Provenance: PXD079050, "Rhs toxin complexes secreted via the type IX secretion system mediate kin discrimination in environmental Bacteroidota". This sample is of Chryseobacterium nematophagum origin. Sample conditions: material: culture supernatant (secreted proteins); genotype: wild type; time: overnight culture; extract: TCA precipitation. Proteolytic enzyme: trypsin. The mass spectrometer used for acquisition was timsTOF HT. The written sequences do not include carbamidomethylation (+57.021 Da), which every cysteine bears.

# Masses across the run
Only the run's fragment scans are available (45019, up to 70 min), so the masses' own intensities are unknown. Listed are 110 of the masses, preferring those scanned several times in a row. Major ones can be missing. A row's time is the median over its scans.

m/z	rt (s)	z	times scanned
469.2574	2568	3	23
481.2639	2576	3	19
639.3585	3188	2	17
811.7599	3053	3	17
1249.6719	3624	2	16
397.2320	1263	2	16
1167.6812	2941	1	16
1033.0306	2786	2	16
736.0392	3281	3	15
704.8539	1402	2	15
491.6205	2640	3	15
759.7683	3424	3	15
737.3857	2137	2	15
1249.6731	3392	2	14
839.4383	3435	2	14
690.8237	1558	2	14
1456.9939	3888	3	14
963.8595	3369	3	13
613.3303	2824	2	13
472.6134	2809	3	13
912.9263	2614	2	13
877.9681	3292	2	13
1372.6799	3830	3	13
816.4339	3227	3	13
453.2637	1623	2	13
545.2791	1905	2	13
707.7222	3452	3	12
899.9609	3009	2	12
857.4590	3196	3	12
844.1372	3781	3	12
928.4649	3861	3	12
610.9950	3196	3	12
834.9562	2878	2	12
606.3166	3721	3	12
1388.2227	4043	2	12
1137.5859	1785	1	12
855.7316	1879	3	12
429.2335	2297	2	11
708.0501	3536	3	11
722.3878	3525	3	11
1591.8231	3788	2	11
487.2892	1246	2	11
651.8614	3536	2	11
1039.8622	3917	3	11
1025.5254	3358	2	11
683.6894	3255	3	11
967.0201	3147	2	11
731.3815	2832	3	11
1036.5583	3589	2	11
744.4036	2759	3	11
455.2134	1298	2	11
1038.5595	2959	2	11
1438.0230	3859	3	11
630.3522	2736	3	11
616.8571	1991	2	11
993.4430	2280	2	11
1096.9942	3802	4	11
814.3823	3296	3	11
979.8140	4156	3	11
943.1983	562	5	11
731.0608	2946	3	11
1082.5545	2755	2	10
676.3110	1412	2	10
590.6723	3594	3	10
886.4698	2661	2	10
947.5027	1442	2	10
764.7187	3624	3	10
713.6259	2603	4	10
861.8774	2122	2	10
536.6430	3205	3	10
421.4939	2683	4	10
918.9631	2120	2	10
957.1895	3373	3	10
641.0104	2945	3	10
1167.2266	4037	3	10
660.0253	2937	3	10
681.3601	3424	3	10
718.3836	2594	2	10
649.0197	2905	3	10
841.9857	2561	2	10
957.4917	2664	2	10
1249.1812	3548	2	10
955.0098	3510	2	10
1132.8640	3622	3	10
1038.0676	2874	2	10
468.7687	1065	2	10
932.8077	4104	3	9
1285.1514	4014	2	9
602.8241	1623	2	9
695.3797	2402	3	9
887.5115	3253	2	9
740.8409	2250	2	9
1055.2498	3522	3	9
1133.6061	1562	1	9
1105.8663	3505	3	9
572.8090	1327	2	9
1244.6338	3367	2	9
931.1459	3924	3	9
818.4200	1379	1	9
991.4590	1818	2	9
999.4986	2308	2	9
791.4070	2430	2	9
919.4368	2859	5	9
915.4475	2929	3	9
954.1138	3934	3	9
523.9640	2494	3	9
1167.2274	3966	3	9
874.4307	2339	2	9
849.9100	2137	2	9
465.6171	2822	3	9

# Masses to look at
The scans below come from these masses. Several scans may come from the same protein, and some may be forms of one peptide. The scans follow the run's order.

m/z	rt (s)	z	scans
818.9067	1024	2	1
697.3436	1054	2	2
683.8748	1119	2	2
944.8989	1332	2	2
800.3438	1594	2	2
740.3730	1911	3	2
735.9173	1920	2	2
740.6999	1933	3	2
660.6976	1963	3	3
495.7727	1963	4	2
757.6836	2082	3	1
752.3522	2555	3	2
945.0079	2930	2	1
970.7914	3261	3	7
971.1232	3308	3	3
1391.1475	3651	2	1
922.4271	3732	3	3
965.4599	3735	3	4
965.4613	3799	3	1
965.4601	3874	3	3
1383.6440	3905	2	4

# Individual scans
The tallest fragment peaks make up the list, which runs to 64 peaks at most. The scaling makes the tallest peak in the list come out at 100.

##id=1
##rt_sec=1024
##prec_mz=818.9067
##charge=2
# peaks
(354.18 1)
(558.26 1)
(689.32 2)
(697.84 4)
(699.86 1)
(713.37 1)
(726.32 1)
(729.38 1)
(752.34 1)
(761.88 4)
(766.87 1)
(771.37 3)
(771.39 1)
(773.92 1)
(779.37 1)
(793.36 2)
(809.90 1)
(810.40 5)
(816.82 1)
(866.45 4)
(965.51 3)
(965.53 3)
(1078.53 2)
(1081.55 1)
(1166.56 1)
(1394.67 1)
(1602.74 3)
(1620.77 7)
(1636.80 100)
Possible sequences:
1. NKQ(deam)NADVHAVSNNPK (likely, 65%)
2. NKQN(deam)ADVHAVSNNPK (long shot, 20%)
The fragments leave the site open.
What each peak is for the leading candidate:
* 729.38 = y7+
* 866.45 = y8+
* 965.51 = y9+
* 1394.67 = y13+
* 697.84 = y13++
* 761.88 = y14++
* 771.37 = b7+
* 1078.53 = b10+
* 689.32 = y13-NH3++
* 354.18 = b3-H2O+
* 809.90 = parent-H2O++
* 810.40 = parent-NH3++
* 1636.80 = parent+

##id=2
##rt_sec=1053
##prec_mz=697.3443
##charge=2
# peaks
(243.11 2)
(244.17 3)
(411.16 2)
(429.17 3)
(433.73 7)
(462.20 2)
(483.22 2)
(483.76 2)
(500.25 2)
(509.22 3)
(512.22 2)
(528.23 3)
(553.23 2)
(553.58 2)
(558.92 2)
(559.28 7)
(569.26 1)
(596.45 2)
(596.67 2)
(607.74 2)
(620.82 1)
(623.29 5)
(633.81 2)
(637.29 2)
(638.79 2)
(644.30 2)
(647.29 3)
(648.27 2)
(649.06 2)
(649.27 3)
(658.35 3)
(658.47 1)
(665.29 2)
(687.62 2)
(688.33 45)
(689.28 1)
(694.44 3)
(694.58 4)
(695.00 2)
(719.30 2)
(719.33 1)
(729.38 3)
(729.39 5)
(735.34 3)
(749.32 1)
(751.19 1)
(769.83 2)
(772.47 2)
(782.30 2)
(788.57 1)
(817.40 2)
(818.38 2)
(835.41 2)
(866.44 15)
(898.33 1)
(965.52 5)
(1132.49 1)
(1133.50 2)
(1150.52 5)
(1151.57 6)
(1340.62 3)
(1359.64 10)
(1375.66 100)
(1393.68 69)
Possible sequences:
1. QNADVHAVSNNPK (near certain, 99%)
What each peak is:
* 244.17 = y2+
* 559.28 = y5+
* 658.35 = y6+
* 729.39 = y7+
* 866.44 = y8+
* 433.73 = y8++
* 965.52 = y9+
* 1151.57 = y11+
* 243.11 = b2+
* 429.17 = b4+
* 665.29 = b6+
* 835.41 = b8+
* 1150.52 = b11+
* 411.16 = b4-H2O+
* 647.29 = b6-H2O+
* 648.27 = b6-NH3+
* 719.30 = b7-NH3+
* 817.40 = b8-H2O+
* 818.38 = b8-NH3+
* 1132.49 = b11-H2O+
* 1133.50 = b11-NH3+
* 688.33 = parent-H2O++
* 1393.68 = parent+

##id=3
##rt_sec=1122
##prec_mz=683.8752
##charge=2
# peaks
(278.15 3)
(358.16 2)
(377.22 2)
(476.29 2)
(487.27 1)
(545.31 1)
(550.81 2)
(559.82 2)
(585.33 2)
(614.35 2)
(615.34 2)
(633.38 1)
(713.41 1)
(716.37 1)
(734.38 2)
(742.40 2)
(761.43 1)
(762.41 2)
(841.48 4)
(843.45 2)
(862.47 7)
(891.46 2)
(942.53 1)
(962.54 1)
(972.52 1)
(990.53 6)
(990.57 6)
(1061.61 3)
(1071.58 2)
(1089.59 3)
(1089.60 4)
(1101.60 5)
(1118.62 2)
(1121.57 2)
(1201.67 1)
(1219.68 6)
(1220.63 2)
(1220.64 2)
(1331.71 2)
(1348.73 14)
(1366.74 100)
Possible sequences:
1. FTQKKEEVVMK (near certain, 99%)
What each peak is:
* 278.15 = y2+
* 377.22 = y3+
* 476.29 = y4+
* 734.38 = y6+
* 862.47 = y7+
* 990.57 = y8+
* 1118.62 = y9+
* 559.82 = y9++
* 1219.68 = y10+
* 633.38 = b5+
* 762.41 = b6+
* 891.46 = b7+
* 990.53 = b8+
* 1089.59 = b9+
* 545.31 = b9++
* 1220.64 = b10+
* 716.37 = y6-H2O+
* 1101.60 = y9-NH3+
* 550.81 = y9-H2O++
* 1201.67 = y10-H2O+
* 487.27 = b4-H2O+
* 972.52 = b8-H2O+
* 1071.58 = b9-H2O+
* 962.54 = a8+
* 1061.61 = a9+
* 1366.74 = parent+

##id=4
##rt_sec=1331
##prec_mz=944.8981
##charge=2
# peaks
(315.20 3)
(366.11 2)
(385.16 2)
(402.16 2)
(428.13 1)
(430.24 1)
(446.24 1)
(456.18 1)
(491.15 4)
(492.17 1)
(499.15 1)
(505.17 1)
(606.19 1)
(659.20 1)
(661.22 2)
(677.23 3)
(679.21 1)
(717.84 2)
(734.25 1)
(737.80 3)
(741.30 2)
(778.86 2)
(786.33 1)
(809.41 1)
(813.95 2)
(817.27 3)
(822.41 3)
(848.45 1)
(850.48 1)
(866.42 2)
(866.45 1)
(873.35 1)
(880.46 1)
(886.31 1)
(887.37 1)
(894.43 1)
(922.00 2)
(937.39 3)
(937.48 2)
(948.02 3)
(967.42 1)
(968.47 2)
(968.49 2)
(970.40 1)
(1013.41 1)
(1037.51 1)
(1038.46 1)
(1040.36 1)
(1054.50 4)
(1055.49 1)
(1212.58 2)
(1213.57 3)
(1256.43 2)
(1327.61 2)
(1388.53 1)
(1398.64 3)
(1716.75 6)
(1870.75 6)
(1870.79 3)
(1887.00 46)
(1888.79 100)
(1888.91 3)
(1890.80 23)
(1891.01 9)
Possible sequences:
1. GDCSAADGTSTGGHWNPAK (very likely, 90%)
What each peak is:
* 315.20 = y3+
* 809.41 = y7+
* 866.42 = y8+
* 1054.50 = y10+
* 1212.58 = y12+
* 1327.61 = y13+
* 1398.64 = y14+
* 778.86 = y16++
* 1716.75 = y17+
* 491.15 = b5+
* 677.23 = b7+
* 734.25 = b8+
* 659.20 = b7-H2O+
* 817.27 = b9-H2O+
* 1888.79 = parent+

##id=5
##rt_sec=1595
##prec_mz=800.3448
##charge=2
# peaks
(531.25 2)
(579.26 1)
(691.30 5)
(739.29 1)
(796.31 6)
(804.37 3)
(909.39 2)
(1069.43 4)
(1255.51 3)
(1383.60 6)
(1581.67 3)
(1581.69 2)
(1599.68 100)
Possible sequences:
1. TDKWCIGCTDESK (near certain, 99%)
What each peak is:
* 579.26 = y5+
* 739.29 = y6+
* 796.31 = y7+
* 909.39 = y8+
* 1069.43 = y9+
* 1255.51 = y10+
* 1383.60 = y11+
* 531.25 = b4+
* 804.37 = b6+
* 1599.68 = parent+

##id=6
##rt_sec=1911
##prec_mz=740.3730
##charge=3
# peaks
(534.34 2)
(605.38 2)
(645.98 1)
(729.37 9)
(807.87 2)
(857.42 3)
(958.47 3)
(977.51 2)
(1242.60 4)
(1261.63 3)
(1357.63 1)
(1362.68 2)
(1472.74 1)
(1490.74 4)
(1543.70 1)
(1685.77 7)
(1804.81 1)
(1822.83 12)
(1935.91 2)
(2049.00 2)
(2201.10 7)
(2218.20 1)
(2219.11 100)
Possible sequences:
1. GLIIHAAADDFHTQPTGNAGGR (near certain, 99%)
What each peak is:
* 729.37 = y8+
* 857.42 = y9+
* 958.47 = y10+
* 1242.60 = y12+
* 1357.63 = y13+
* 1543.70 = y15+
* 807.87 = y16++
* 1685.77 = y17+
* 1822.83 = y18+
* 1935.91 = y19+
* 645.98 = y19+++
* 2049.00 = y20+
* 534.34 = b5+
* 605.38 = b6+
* 977.51 = b10+
* 1261.63 = b12+
* 1362.68 = b13+
* 1490.74 = b14+
* 1804.81 = y18-H2O+
* 1472.74 = b14-H2O+
* 2219.11 = parent+

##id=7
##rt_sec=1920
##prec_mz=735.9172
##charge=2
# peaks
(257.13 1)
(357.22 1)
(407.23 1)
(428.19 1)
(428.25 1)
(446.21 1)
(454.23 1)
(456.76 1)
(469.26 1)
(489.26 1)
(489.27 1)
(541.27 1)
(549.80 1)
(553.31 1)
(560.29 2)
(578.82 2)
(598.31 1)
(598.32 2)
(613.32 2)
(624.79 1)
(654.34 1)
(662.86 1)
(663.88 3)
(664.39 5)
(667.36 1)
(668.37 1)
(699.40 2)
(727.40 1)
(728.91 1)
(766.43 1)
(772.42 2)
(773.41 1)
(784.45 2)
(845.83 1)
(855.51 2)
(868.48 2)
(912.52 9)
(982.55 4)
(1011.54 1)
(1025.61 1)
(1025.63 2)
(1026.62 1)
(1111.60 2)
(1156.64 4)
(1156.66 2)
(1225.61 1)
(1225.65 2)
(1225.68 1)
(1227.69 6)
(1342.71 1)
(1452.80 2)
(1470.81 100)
Possible sequences:
1. GSVAMLGRPIENVK (near certain, 99%)
What each peak is:
* 489.27 = y4+
* 699.40 = y6+
* 855.51 = y7+
* 912.52 = y8+
* 456.76 = y8++
* 1025.61 = y9+
* 1156.64 = y10+
* 578.82 = y10++
* 1227.69 = y11+
* 663.88 = y12++
* 446.21 = b5+
* 772.42 = b8+
* 982.55 = b10+
* 1111.60 = b11+
* 1225.65 = b12+
* 613.32 = b12++
* 662.86 = b13++
* 541.27 = b6-H2O+
* 598.31 = b7-H2O+
* 654.34 = b13-NH3++
* 727.40 = parent-NH3++
* 1470.81 = parent+
* 454.23 = internal-PIEN
* 1026.62 = y9+ isotope

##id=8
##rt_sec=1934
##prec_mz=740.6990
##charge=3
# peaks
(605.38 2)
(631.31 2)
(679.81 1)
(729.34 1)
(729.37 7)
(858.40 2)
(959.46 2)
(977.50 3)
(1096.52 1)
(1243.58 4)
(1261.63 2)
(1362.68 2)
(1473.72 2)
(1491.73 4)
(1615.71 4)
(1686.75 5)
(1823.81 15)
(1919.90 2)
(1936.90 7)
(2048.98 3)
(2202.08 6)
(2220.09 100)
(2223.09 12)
Against scan 6, this peptide measures about 0.98 Da heavier. Recurring here: that scan's b6+, b10+, b12+, b13+ and y8+. Shifted by that mass: that scan's b14+ to 1491.73, y9+ to 858.40, y10+ to 959.46, y12+ to 1243.58, y17+ to 1686.75.
Possible sequences:
1. GLIIHAAADDFHTQ(deam)PTGNAGGR (very likely, 90%)
What each peak is:
* 729.37 = y8+
* 858.40 = y9+
* 959.46 = y10+
* 1096.52 = y11+
* 1243.58 = y12+
* 679.81 = y13++
* 1615.71 = y16+
* 1686.75 = y17+
* 1823.81 = y18+
* 1936.90 = y19+
* 605.38 = b6+
* 977.50 = b10+
* 1261.63 = b12+
* 631.31 = b12++
* 1362.68 = b13+
* 1491.73 = b14+
* 1473.72 = b14-H2O+
* 2220.09 = parent+

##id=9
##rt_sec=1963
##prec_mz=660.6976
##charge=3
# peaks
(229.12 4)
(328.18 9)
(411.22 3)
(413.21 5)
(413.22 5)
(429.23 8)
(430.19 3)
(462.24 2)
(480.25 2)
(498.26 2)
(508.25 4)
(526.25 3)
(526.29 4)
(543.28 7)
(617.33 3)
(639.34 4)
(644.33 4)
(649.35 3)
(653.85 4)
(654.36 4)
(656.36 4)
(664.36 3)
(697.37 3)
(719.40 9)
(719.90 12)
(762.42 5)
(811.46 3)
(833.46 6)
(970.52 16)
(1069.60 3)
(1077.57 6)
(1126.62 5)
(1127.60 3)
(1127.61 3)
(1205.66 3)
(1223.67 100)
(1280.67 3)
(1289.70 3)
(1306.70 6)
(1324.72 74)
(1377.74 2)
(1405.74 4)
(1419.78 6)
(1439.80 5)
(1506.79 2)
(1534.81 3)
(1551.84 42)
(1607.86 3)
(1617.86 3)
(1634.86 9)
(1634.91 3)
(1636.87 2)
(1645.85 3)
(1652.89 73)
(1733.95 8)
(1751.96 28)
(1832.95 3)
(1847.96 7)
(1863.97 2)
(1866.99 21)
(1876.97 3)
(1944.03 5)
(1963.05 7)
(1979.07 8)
Possible sequences:
1. LDVTNLTPGVHAVHIHEK (near certain, 99%)
What each peak is:
* 413.21 = y3+
* 526.29 = y4+
* 762.42 = y6+
* 833.46 = y7+
* 970.52 = y8+
* 1069.60 = y9+
* 1126.62 = y10+
* 1223.67 = y11+
* 1324.72 = y12+
* 719.40 = y13++
* 1551.84 = y14+
* 1652.89 = y15+
* 1751.96 = y16+
* 1866.99 = y17+
* 229.12 = b2+
* 328.18 = b3+
* 429.23 = b4+
* 543.28 = b5+
* 656.36 = b6+
* 1205.66 = y11-H2O+
* 1306.70 = y12-H2O+
* 653.85 = y12-H2O++
* 654.36 = y12-NH3++
* 1419.78 = y13-H2O+
* 1534.81 = y14-NH3+
* 1634.86 = y15-H2O+
* 1733.95 = y16-H2O+
* 411.22 = b4-H2O+
* 526.25 = b5-NH3+
* 639.34 = b6-NH3+
* 430.19 = internal-DVTN
* 719.90 = y13++ isotope

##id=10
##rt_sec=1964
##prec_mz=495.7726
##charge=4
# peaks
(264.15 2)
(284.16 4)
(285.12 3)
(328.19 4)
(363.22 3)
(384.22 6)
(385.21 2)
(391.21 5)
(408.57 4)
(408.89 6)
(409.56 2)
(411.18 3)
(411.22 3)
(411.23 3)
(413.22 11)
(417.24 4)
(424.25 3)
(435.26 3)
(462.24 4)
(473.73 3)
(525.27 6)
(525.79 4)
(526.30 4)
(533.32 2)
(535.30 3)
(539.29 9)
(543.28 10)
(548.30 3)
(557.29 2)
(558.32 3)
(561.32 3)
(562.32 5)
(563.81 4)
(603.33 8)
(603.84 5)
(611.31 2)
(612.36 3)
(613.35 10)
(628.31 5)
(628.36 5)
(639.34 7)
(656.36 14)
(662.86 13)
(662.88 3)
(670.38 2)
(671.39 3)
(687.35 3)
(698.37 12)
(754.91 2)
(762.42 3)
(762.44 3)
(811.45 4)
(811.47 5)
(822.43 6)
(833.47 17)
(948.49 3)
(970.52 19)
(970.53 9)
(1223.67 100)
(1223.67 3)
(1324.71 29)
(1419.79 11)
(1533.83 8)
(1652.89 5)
Same neutral mass as scan 9, at another charge and at about the same time. The peaks in common include scan 9's y3+, y4+, y6+, y7+, y8+, y11+, y12+ and y15+.
Possible sequences:
1. LDVTNLTPGVHAVHIHEK (near certain, 99%)
What each peak is:
* 413.22 = y3+
* 526.30 = y4+
* 762.42 = y6+
* 833.47 = y7+
* 417.24 = y7++
* 970.52 = y8+
* 535.30 = y9++
* 563.81 = y10++
* 1223.67 = y11+
* 408.57 = y11+++
* 1324.71 = y12+
* 662.86 = y12++
* 1652.89 = y15+
* 543.28 = b5+
* 656.36 = b6+
* 603.33 = y11-H2O++
* 1419.79 = y13-H2O+
* 1533.83 = y14-H2O+
* 411.22 = b4-H2O+
* 525.27 = b5-H2O+
* 639.34 = b6-NH3+
* 628.36 = a6+
* 391.21 = internal-PGVH
* 561.32 = internal-PGVHAV

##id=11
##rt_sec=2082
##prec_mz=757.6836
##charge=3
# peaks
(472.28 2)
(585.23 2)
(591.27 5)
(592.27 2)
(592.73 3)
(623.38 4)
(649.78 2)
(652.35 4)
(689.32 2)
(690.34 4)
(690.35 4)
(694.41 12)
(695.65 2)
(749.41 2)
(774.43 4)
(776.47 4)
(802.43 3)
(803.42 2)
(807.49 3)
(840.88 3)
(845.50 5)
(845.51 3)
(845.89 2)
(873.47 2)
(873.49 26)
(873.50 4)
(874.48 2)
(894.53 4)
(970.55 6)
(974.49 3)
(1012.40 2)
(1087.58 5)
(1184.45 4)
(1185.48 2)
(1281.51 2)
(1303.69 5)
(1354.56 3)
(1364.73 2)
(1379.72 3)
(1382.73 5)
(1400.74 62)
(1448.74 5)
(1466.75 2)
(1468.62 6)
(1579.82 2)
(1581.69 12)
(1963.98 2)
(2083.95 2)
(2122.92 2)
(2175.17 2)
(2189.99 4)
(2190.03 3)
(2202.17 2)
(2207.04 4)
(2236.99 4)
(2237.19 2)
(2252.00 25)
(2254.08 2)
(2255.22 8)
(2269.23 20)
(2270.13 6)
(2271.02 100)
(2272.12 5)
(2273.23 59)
Possible sequences:
1. WGAEHFHM(ox)GDIGNLVADNSGK (very likely, 90%)
What each peak is:
* 591.27 = y6+
* 690.34 = y7+
* 803.42 = y8+
* 974.49 = y10+
* 1087.58 = y11+
* 845.89 = y16++
* 695.65 = y20+++
* 1012.40 = b8+
* 1184.45 = b10+
* 592.73 = b10++
* 1354.56 = b12+
* 1468.62 = b13+
* 1581.69 = b14+
* 840.88 = b15++
* 2271.02 = parent+

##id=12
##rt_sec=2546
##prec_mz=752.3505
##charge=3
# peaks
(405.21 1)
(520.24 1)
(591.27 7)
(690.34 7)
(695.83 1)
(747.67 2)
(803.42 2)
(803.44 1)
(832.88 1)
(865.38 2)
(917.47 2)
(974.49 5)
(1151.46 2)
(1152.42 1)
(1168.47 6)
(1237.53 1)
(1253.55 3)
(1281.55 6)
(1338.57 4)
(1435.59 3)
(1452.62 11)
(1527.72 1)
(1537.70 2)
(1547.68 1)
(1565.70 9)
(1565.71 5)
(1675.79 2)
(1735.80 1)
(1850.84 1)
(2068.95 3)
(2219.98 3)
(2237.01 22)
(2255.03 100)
Relative to scan 11, this peptide measures about 16.00 Da lighter. The peaks in common include that scan's y6+, y7+, y8+ and y10+. Shifted by that mass, divided by the ion's charge: scan 11's b10+ to 1168.47, b12+ to 1338.57, b13+ to 1452.62, b14+ to 1565.70, b15++ to 832.88.
Possible sequences:
1. WGAEHFHMGDIGNLVADNSGK (near certain, 99%)
What each peak is:
* 405.21 = y4+
* 520.24 = y5+
* 591.27 = y6+
* 690.34 = y7+
* 803.42 = y8+
* 917.47 = y9+
* 974.49 = y10+
* 695.83 = y14++
* 1527.72 = y15+
* 2068.95 = y20+
* 865.38 = b7+
* 1168.47 = b10+
* 1281.55 = b11+
* 1338.57 = b12+
* 1452.62 = b13+
* 1565.70 = b14+
* 832.88 = b15++
* 1735.80 = b16+
* 1850.84 = b17+
* 1435.59 = b13-NH3+
* 1547.68 = b14-H2O+
* 1253.55 = a11+
* 1537.70 = a14+
* 2255.03 = parent+

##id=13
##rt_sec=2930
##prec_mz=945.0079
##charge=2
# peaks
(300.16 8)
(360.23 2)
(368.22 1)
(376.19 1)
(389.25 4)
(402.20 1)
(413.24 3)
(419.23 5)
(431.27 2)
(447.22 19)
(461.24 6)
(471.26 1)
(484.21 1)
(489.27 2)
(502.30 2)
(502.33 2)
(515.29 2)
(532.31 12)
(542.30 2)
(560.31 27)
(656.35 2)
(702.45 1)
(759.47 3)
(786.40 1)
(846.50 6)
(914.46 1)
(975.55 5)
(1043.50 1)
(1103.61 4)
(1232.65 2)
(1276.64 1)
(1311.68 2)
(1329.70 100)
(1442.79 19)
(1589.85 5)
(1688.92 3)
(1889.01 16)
Possible sequences:
1. AEVFLPEQESGSLILTR (near certain, 99%)
What each peak is:
* 389.25 = y3+
* 502.33 = y4+
* 702.45 = y6+
* 759.47 = y7+
* 846.50 = y8+
* 975.55 = y9+
* 1103.61 = y10+
* 1232.65 = y11+
* 1329.70 = y12+
* 1442.79 = y13+
* 1589.85 = y14+
* 1688.92 = y15+
* 300.16 = b3+
* 447.22 = b4+
* 560.31 = b5+
* 786.40 = b7+
* 914.46 = b8+
* 1043.50 = b9+
* 1311.68 = y12-H2O+
* 656.35 = y12-H2O++
* 542.30 = b5-H2O+
* 419.23 = a4+
* 532.31 = a5+
* 1889.01 = parent+
* 360.23 = internal-VFL
* 376.19 = internal-EVF
* 484.21 = internal-PEQE
* 489.27 = internal-EVFL

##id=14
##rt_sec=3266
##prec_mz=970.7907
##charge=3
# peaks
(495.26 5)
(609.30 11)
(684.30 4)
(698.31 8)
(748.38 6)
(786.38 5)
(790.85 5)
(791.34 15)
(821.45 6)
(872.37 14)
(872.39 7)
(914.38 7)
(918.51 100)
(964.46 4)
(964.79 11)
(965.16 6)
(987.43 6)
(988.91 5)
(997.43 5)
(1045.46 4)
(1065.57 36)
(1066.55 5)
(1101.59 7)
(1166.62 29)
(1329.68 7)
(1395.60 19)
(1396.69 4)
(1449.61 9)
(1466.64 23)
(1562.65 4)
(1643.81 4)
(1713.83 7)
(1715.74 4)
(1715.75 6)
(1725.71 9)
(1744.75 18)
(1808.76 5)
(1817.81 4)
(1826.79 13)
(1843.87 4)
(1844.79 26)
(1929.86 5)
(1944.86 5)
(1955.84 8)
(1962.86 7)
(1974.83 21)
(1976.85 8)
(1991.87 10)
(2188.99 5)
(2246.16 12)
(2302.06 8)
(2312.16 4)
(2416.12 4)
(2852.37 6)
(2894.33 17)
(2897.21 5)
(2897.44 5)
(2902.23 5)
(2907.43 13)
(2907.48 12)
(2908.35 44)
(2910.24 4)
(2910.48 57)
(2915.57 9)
Possible sequences:
1. KNNGVCIM(ox)DFAEANYTFPVINSNFK picked at isotope +1 (very likely, 90%)
What each peak is:
* 495.26 = y4+
* 609.30 = y5+
* 821.45 = y7+
* 918.51 = y8+
* 1065.57 = y9+
* 1166.62 = y10+
* 1329.68 = y11+
* 1643.81 = y14+
* 786.38 = b7+
* 1395.60 = b12+
* 698.31 = b12++
* 1466.64 = b13+
* 790.85 = b14++
* 872.39 = b15++
* 1844.79 = b16+
* 1991.87 = b17+
* 1843.87 = y16-H2O+
* 1449.61 = b13-NH3+
* 1562.65 = b14-H2O+
* 1725.71 = b15-H2O+
* 1826.79 = b16-H2O+
* 914.38 = b16-NH3++
* 1974.83 = b17-NH3+
* 987.43 = b17-H2O++
* 964.46 = parent-H2O+++
* 964.79 = parent-NH3+++
* 791.34 = b14++ isotope

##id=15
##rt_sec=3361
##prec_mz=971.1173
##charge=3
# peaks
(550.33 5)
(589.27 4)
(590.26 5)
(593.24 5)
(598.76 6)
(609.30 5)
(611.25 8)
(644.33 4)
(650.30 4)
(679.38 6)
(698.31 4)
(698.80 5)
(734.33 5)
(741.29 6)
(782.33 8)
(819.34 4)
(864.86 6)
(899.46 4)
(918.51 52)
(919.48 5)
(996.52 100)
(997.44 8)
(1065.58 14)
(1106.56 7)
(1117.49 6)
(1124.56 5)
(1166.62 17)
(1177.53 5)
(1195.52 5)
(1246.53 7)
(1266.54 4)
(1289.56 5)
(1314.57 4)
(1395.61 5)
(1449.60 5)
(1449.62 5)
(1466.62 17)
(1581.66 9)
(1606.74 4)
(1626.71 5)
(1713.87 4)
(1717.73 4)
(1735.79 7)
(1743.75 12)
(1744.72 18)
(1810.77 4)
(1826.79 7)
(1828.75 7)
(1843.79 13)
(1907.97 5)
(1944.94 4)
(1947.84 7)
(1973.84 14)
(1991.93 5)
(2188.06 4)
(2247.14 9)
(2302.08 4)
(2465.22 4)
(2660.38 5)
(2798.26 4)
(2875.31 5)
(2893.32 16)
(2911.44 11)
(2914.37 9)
Possible sequences:
1. KNNGVCIM(ox)DFAEAN(deam)YTFPVINSNFK picked at isotope +1 (toss-up, 60%)
What each peak is:
* 609.30 = y5+
* 918.51 = y8+
* 1065.58 = y9+
* 1166.62 = y10+
* 1195.52 = b10+
* 1266.54 = b11+
* 1395.61 = b12+
* 698.31 = b12++
* 1466.62 = b13+
* 1581.66 = b14+
* 1744.72 = b15+
* 2302.08 = b20+
* 1177.53 = b10-H2O+
* 1449.62 = b13-NH3+
* 782.33 = b14-H2O++
* 1828.75 = b16-NH3+

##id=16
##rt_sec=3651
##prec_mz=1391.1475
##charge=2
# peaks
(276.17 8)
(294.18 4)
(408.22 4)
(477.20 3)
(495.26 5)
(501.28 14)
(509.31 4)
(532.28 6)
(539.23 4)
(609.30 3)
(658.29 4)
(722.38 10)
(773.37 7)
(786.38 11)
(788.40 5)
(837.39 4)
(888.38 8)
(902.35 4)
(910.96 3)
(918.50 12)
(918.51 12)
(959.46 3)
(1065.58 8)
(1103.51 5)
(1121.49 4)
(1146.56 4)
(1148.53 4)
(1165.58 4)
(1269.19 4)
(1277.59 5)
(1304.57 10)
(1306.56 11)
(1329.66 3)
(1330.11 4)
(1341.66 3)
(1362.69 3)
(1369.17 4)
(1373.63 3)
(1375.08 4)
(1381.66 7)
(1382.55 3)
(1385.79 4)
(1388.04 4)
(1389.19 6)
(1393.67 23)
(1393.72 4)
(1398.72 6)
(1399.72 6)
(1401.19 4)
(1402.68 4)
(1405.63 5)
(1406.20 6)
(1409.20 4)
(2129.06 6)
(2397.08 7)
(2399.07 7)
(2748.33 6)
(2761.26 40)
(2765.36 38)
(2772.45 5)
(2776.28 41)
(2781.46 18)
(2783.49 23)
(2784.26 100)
Possible sequences:
1. NNGVCIM(ox)DFAEANYTFPVINSNFK (very likely, 90%)
What each peak is:
* 294.18 = y2+
* 408.22 = y3+
* 495.26 = y4+
* 609.30 = y5+
* 722.38 = y6+
* 918.51 = y8+
* 1065.58 = y9+
* 1329.66 = y11+
* 2397.08 = y20+
* 658.29 = b6+
* 902.35 = b8-H2O+

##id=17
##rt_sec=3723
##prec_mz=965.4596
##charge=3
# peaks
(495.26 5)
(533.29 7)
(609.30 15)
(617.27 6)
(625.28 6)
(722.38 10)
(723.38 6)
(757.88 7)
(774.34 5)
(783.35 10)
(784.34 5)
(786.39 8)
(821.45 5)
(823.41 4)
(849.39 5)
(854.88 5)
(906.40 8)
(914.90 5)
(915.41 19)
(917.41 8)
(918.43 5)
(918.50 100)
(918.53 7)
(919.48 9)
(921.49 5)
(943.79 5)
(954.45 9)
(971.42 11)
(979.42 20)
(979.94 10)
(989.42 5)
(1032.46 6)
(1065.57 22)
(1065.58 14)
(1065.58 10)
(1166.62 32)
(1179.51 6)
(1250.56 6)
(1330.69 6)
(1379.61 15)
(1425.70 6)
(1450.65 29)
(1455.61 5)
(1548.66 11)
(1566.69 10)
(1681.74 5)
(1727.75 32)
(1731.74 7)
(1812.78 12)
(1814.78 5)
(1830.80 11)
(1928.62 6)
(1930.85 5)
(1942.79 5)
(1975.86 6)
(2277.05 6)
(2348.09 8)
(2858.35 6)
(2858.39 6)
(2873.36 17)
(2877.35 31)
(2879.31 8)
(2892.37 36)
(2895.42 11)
Possible sequences:
1. KNNGVCIMDFAEANYTFPVINSNFK picked at isotope +1 (very likely, 90%)
What each peak is:
* 495.26 = y4+
* 609.30 = y5+
* 722.38 = y6+
* 821.45 = y7+
* 918.50 = y8+
* 1065.58 = y9+
* 533.29 = y9++
* 1166.62 = y10+
* 757.88 = y13++
* 786.39 = b7+
* 1032.46 = b9+
* 1250.56 = b11+
* 1379.61 = b12+
* 1450.65 = b13+
* 1727.75 = b15+
* 914.90 = b16++
* 1975.86 = b17+
* 617.27 = b11-NH3++
* 774.34 = b14-NH3++
* 915.41 = b16++ isotope

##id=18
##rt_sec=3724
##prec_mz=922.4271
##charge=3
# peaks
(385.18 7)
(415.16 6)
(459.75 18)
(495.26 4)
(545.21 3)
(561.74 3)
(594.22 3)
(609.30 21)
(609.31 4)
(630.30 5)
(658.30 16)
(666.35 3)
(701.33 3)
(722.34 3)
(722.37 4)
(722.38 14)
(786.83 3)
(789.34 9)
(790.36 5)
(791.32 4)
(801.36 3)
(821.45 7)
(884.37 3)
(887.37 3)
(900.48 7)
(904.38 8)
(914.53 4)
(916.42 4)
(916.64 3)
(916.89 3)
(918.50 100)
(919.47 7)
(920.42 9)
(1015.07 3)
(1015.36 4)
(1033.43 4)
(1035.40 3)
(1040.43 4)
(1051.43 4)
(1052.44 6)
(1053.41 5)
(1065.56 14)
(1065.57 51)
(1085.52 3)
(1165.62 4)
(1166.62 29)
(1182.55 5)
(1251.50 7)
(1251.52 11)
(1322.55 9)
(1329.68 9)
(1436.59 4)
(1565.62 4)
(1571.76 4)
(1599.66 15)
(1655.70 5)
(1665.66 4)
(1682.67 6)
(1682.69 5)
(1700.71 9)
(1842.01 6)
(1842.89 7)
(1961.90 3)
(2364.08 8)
Relative to scan 16, the neutral mass is about 16.02 Da lighter. Shared peaks include scan 16's b6+, y4+, y5+, y6+, y8+, y9+ and y11+.
Possible sequences:
1. NNGVCIMDFAEANYTFPVINSNFK (near certain, 99%)
What each peak is:
* 495.26 = y4+
* 609.30 = y5+
* 722.38 = y6+
* 821.45 = y7+
* 918.50 = y8+
* 459.75 = y8++
* 1065.57 = y9+
* 1166.62 = y10+
* 1329.68 = y11+
* 722.37 = y12++
* 385.18 = b4+
* 545.21 = b5+
* 658.30 = b6+
* 789.34 = b7+
* 904.38 = b8+
* 1051.43 = b9+
* 1251.52 = b11+
* 1322.55 = b12+
* 1436.59 = b13+
* 1599.66 = b14+
* 1700.71 = b15+
* 2364.08 = y20-NH3+
* 1182.55 = y20-NH3++
* 1033.43 = b9-H2O+
* 1682.69 = b15-H2O+
* 630.30 = a6+
* 916.42 = parent-H2O+++

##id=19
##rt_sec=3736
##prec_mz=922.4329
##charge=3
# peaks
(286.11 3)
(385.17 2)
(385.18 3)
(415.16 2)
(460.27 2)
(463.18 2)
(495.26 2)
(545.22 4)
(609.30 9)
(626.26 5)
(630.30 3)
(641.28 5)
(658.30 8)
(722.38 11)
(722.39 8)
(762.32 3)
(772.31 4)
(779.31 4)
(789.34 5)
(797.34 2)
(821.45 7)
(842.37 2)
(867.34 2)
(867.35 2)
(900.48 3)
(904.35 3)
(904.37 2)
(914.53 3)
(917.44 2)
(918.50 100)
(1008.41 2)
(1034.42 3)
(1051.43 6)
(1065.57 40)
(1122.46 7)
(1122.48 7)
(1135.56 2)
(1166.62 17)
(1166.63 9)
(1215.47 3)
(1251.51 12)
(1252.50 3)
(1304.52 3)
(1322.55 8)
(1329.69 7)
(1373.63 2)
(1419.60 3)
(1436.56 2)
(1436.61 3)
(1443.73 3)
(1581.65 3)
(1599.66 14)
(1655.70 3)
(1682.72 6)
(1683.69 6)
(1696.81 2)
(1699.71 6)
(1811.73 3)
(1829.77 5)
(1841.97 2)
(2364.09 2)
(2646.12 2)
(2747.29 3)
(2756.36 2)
The same precursor as scan 18 and at about the same time. Shared peaks include that scan's y4+, y5+, y6+, y7+, y8+, y9+, y10+ and y11+.
Possible sequences:
1. NNGVCIMDFAEANYTFPVINSNFK (near certain, 99%)
What each peak is:
* 495.26 = y4+
* 609.30 = y5+
* 722.38 = y6+
* 821.45 = y7+
* 918.50 = y8+
* 1065.57 = y9+
* 1166.62 = y10+
* 1329.69 = y11+
* 1443.73 = y12+
* 286.11 = b3+
* 385.18 = b4+
* 545.22 = b5+
* 658.30 = b6+
* 789.34 = b7+
* 904.37 = b8+
* 1051.43 = b9+
* 1122.48 = b10+
* 1251.51 = b11+
* 1322.55 = b12+
* 1436.61 = b13+
* 1599.66 = b14+
* 2364.09 = y20-NH3+
* 641.28 = b6-NH3+
* 772.31 = b7-NH3+
* 1034.42 = b9-NH3+
* 1581.65 = b14-H2O+
* 1683.69 = b15-NH3+
* 1829.77 = b16-H2O+
* 630.30 = a6+
* 463.18 = internal-DFAE

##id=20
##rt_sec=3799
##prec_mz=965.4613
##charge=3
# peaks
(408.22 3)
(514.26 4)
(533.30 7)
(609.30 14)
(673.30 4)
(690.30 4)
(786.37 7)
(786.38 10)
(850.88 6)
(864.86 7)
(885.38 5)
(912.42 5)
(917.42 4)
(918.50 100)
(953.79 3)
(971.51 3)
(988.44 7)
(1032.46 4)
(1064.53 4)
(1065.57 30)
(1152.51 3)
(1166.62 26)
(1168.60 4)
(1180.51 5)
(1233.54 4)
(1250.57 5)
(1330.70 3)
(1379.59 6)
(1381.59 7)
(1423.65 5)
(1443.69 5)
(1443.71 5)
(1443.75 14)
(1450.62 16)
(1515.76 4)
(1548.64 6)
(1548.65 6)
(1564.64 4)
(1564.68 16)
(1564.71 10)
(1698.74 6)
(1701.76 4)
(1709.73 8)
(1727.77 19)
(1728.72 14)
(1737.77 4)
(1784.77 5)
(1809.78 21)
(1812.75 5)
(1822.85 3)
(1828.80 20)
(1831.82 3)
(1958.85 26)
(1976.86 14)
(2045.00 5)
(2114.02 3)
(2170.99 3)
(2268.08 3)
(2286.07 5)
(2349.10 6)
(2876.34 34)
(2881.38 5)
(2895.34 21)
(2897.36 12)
Possible sequences:
1. KNNGVCIMDFAEANYTFPVINSNFK picked at isotope +1 (very likely, 85%)
What each peak is:
* 408.22 = y3+
* 609.30 = y5+
* 918.50 = y8+
* 1065.57 = y9+
* 533.30 = y9++
* 1166.62 = y10+
* 1443.71 = y12+
* 673.30 = b6+
* 786.38 = b7+
* 917.42 = b8+
* 1032.46 = b9+
* 1250.57 = b11+
* 1379.59 = b12+
* 690.30 = b12++
* 1450.62 = b13+
* 1564.68 = b14+
* 1727.77 = b15+
* 1828.80 = b16+
* 988.44 = b17++
* 1233.54 = b11-NH3+
* 1709.73 = b15-H2O+
* 1958.85 = b17-NH3+
* 2268.08 = b20-NH3+

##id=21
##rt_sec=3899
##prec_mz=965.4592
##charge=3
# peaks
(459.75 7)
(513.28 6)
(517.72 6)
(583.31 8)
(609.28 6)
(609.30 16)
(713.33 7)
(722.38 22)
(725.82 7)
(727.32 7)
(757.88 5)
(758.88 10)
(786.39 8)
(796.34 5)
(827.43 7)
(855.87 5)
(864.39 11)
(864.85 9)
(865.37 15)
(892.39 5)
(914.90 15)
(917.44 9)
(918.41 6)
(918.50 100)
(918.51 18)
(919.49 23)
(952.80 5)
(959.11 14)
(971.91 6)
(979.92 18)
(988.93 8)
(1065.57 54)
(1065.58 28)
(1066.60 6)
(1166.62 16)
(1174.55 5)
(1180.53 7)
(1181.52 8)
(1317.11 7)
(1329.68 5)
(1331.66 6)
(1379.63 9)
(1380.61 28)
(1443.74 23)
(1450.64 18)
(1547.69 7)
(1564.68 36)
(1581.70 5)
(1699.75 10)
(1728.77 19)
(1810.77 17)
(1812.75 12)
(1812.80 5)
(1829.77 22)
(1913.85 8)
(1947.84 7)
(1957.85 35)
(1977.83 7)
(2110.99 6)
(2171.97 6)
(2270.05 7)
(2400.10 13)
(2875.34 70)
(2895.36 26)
Possible sequences:
1. KNNGVCIMDFAEANYTFPVINSNFK picked at isotope +1 (very likely, 90%)
What each peak is:
* 609.30 = y5+
* 722.38 = y6+
* 918.50 = y8+
* 459.75 = y8++
* 1065.58 = y9+
* 1166.62 = y10+
* 1329.68 = y11+
* 1443.74 = y12+
* 757.88 = y13++
* 513.28 = b5+
* 786.39 = b7+
* 917.44 = b8+
* 1379.63 = b12+
* 1450.64 = b13+
* 725.82 = b13++
* 1564.68 = b14+
* 864.39 = b15++
* 914.90 = b16++
* 2171.97 = b19+
* 1317.11 = y23-H2O++
* 1547.69 = b14-NH3+
* 855.87 = b15-NH3++
* 1810.77 = b16-H2O+
* 1957.85 = b17-H2O+
* 979.92 = b17-NH3++
* 959.11 = parent-H2O+++

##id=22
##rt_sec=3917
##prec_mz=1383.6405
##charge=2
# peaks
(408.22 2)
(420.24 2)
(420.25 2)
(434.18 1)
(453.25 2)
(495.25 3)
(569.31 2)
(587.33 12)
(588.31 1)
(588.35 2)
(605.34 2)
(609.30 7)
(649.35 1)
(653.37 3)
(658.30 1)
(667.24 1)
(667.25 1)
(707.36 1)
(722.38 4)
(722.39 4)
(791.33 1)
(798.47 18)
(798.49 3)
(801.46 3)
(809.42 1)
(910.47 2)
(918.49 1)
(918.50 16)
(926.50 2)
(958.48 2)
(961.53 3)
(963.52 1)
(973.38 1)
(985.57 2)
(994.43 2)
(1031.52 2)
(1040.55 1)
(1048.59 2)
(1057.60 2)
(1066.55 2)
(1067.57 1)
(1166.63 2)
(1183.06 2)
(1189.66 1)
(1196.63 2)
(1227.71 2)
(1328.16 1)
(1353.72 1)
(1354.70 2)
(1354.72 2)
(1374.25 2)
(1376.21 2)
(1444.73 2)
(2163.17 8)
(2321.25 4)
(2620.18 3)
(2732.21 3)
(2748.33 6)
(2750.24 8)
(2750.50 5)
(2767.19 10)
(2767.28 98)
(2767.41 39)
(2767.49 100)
Possible sequences:
1. NNGVCIMDFAEANYTFPVINSNFK picked at isotope +1 (toss-up, 50%)
2. NNGVCIMDFAEAN(deam)YTFPVINSNFK (long shot, 30%)
The extra dalton could be deamidation or an isotope peak.
What each peak is for the leading candidate:
* 408.22 = y3+
* 495.25 = y4+
* 609.30 = y5+
* 722.38 = y6+
* 918.50 = y8+
* 1166.63 = y10+
* 658.30 = b6+

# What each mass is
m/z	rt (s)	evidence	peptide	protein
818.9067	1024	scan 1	NKQ(deam)NADVHAVSNNPK (site uncertain)	MBL fold metallo-hydrolase (A0A3M7L8J4)
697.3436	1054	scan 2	QNADVHAVSNNPK	MBL fold metallo-hydrolase (A0A3M7L8J4)
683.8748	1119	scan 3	FTQKKEEVVMK	Superoxide dismutase family protein (A0A3M7TDQ3)
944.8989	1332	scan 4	GDCSAADGTSTGGHWNPAK	Superoxide dismutase family protein (A0A3M7TDQ3)
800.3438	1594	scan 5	TDKWCIGCTDESK	Superoxide dismutase family protein (A0A3M7TDQ3)
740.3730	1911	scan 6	GLIIHAAADDFHTQPTGNAGGR	Superoxide dismutase family protein (A0A3M7TDQ3)
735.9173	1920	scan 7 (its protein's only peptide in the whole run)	GSVAMLGRPIENVK	Arsenate reductase (Glutaredoxin) (A0A3M7TJ90) (rests on one peptide)
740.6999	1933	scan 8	GLIIHAAADDFHTQ(deam)PTGNAGGR	Superoxide dismutase family protein (A0A3M7TDQ3)
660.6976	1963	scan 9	LDVTNLTPGVHAVHIHEK	Superoxide dismutase family protein (A0A3M7TDQ3)
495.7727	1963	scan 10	LDVTNLTPGVHAVHIHEK	Superoxide dismutase family protein (A0A3M7TDQ3)
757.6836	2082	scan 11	WGAEHFHM(ox)GDIGNLVADNSGK	Superoxide dismutase family protein (A0A3M7TDQ3)
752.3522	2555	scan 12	WGAEHFHMGDIGNLVADNSGK	Superoxide dismutase family protein (A0A3M7TDQ3)
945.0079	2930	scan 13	AEVFLPEQESGSLILTR	Uncharacterized protein (A0A3M7L968)
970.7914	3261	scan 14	KNNGVCIM(ox)DFAEANYTFPVINSNFK picked at isotope +1	1-phosphatidylinositol phosphodiesterase (A0A3M7LGE2)
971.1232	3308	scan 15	KNNGVCIM(ox)DFAEAN(deam)YTFPVINSNFK picked at isotope +1 (uncertain)	1-phosphatidylinositol phosphodiesterase (A0A3M7LGE2), if the peptide is right
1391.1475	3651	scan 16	NNGVCIM(ox)DFAEANYTFPVINSNFK	1-phosphatidylinositol phosphodiesterase (A0A3M7LGE2)
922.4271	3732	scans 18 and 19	NNGVCIMDFAEANYTFPVINSNFK	1-phosphatidylinositol phosphodiesterase (A0A3M7LGE2)
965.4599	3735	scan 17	KNNGVCIMDFAEANYTFPVINSNFK picked at isotope +1	1-phosphatidylinositol phosphodiesterase (A0A3M7LGE2)
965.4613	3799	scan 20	KNNGVCIMDFAEANYTFPVINSNFK picked at isotope +1	1-phosphatidylinositol phosphodiesterase (A0A3M7LGE2)
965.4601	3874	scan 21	KNNGVCIMDFAEANYTFPVINSNFK picked at isotope +1	1-phosphatidylinositol phosphodiesterase (A0A3M7LGE2)
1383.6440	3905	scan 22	NNGVCIMDFAEANYTFPVINSNFK picked at isotope +1 (uncertain)	1-phosphatidylinositol phosphodiesterase (A0A3M7LGE2), if the peptide is right

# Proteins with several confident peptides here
- Scans 1 and 2: 2 peptides of MBL fold metallo-hydrolase (D1632_16035, A0A3M7L8J4). These scans cover residues 173-187 of its 324 residues.
- Scans 3, 4, 5, 6, 8, 9, 10, 11 and 12: 6 peptides of Superoxide dismutase family protein (D1631_03185, A0A3M7TDQ3). These scans cover residues 41-88, 94-114, 121-133 and 139-160 of its 167 residues.
- Scans 14, 16, 17, 18, 19, 20 and 21: 2 peptides of 1-phosphatidylinositol phosphodiesterase (D1632_04085, A0A3M7LGE2). These scans cover residues 307-331 of its 331 residues. Scans 15 and 22 may belong here too.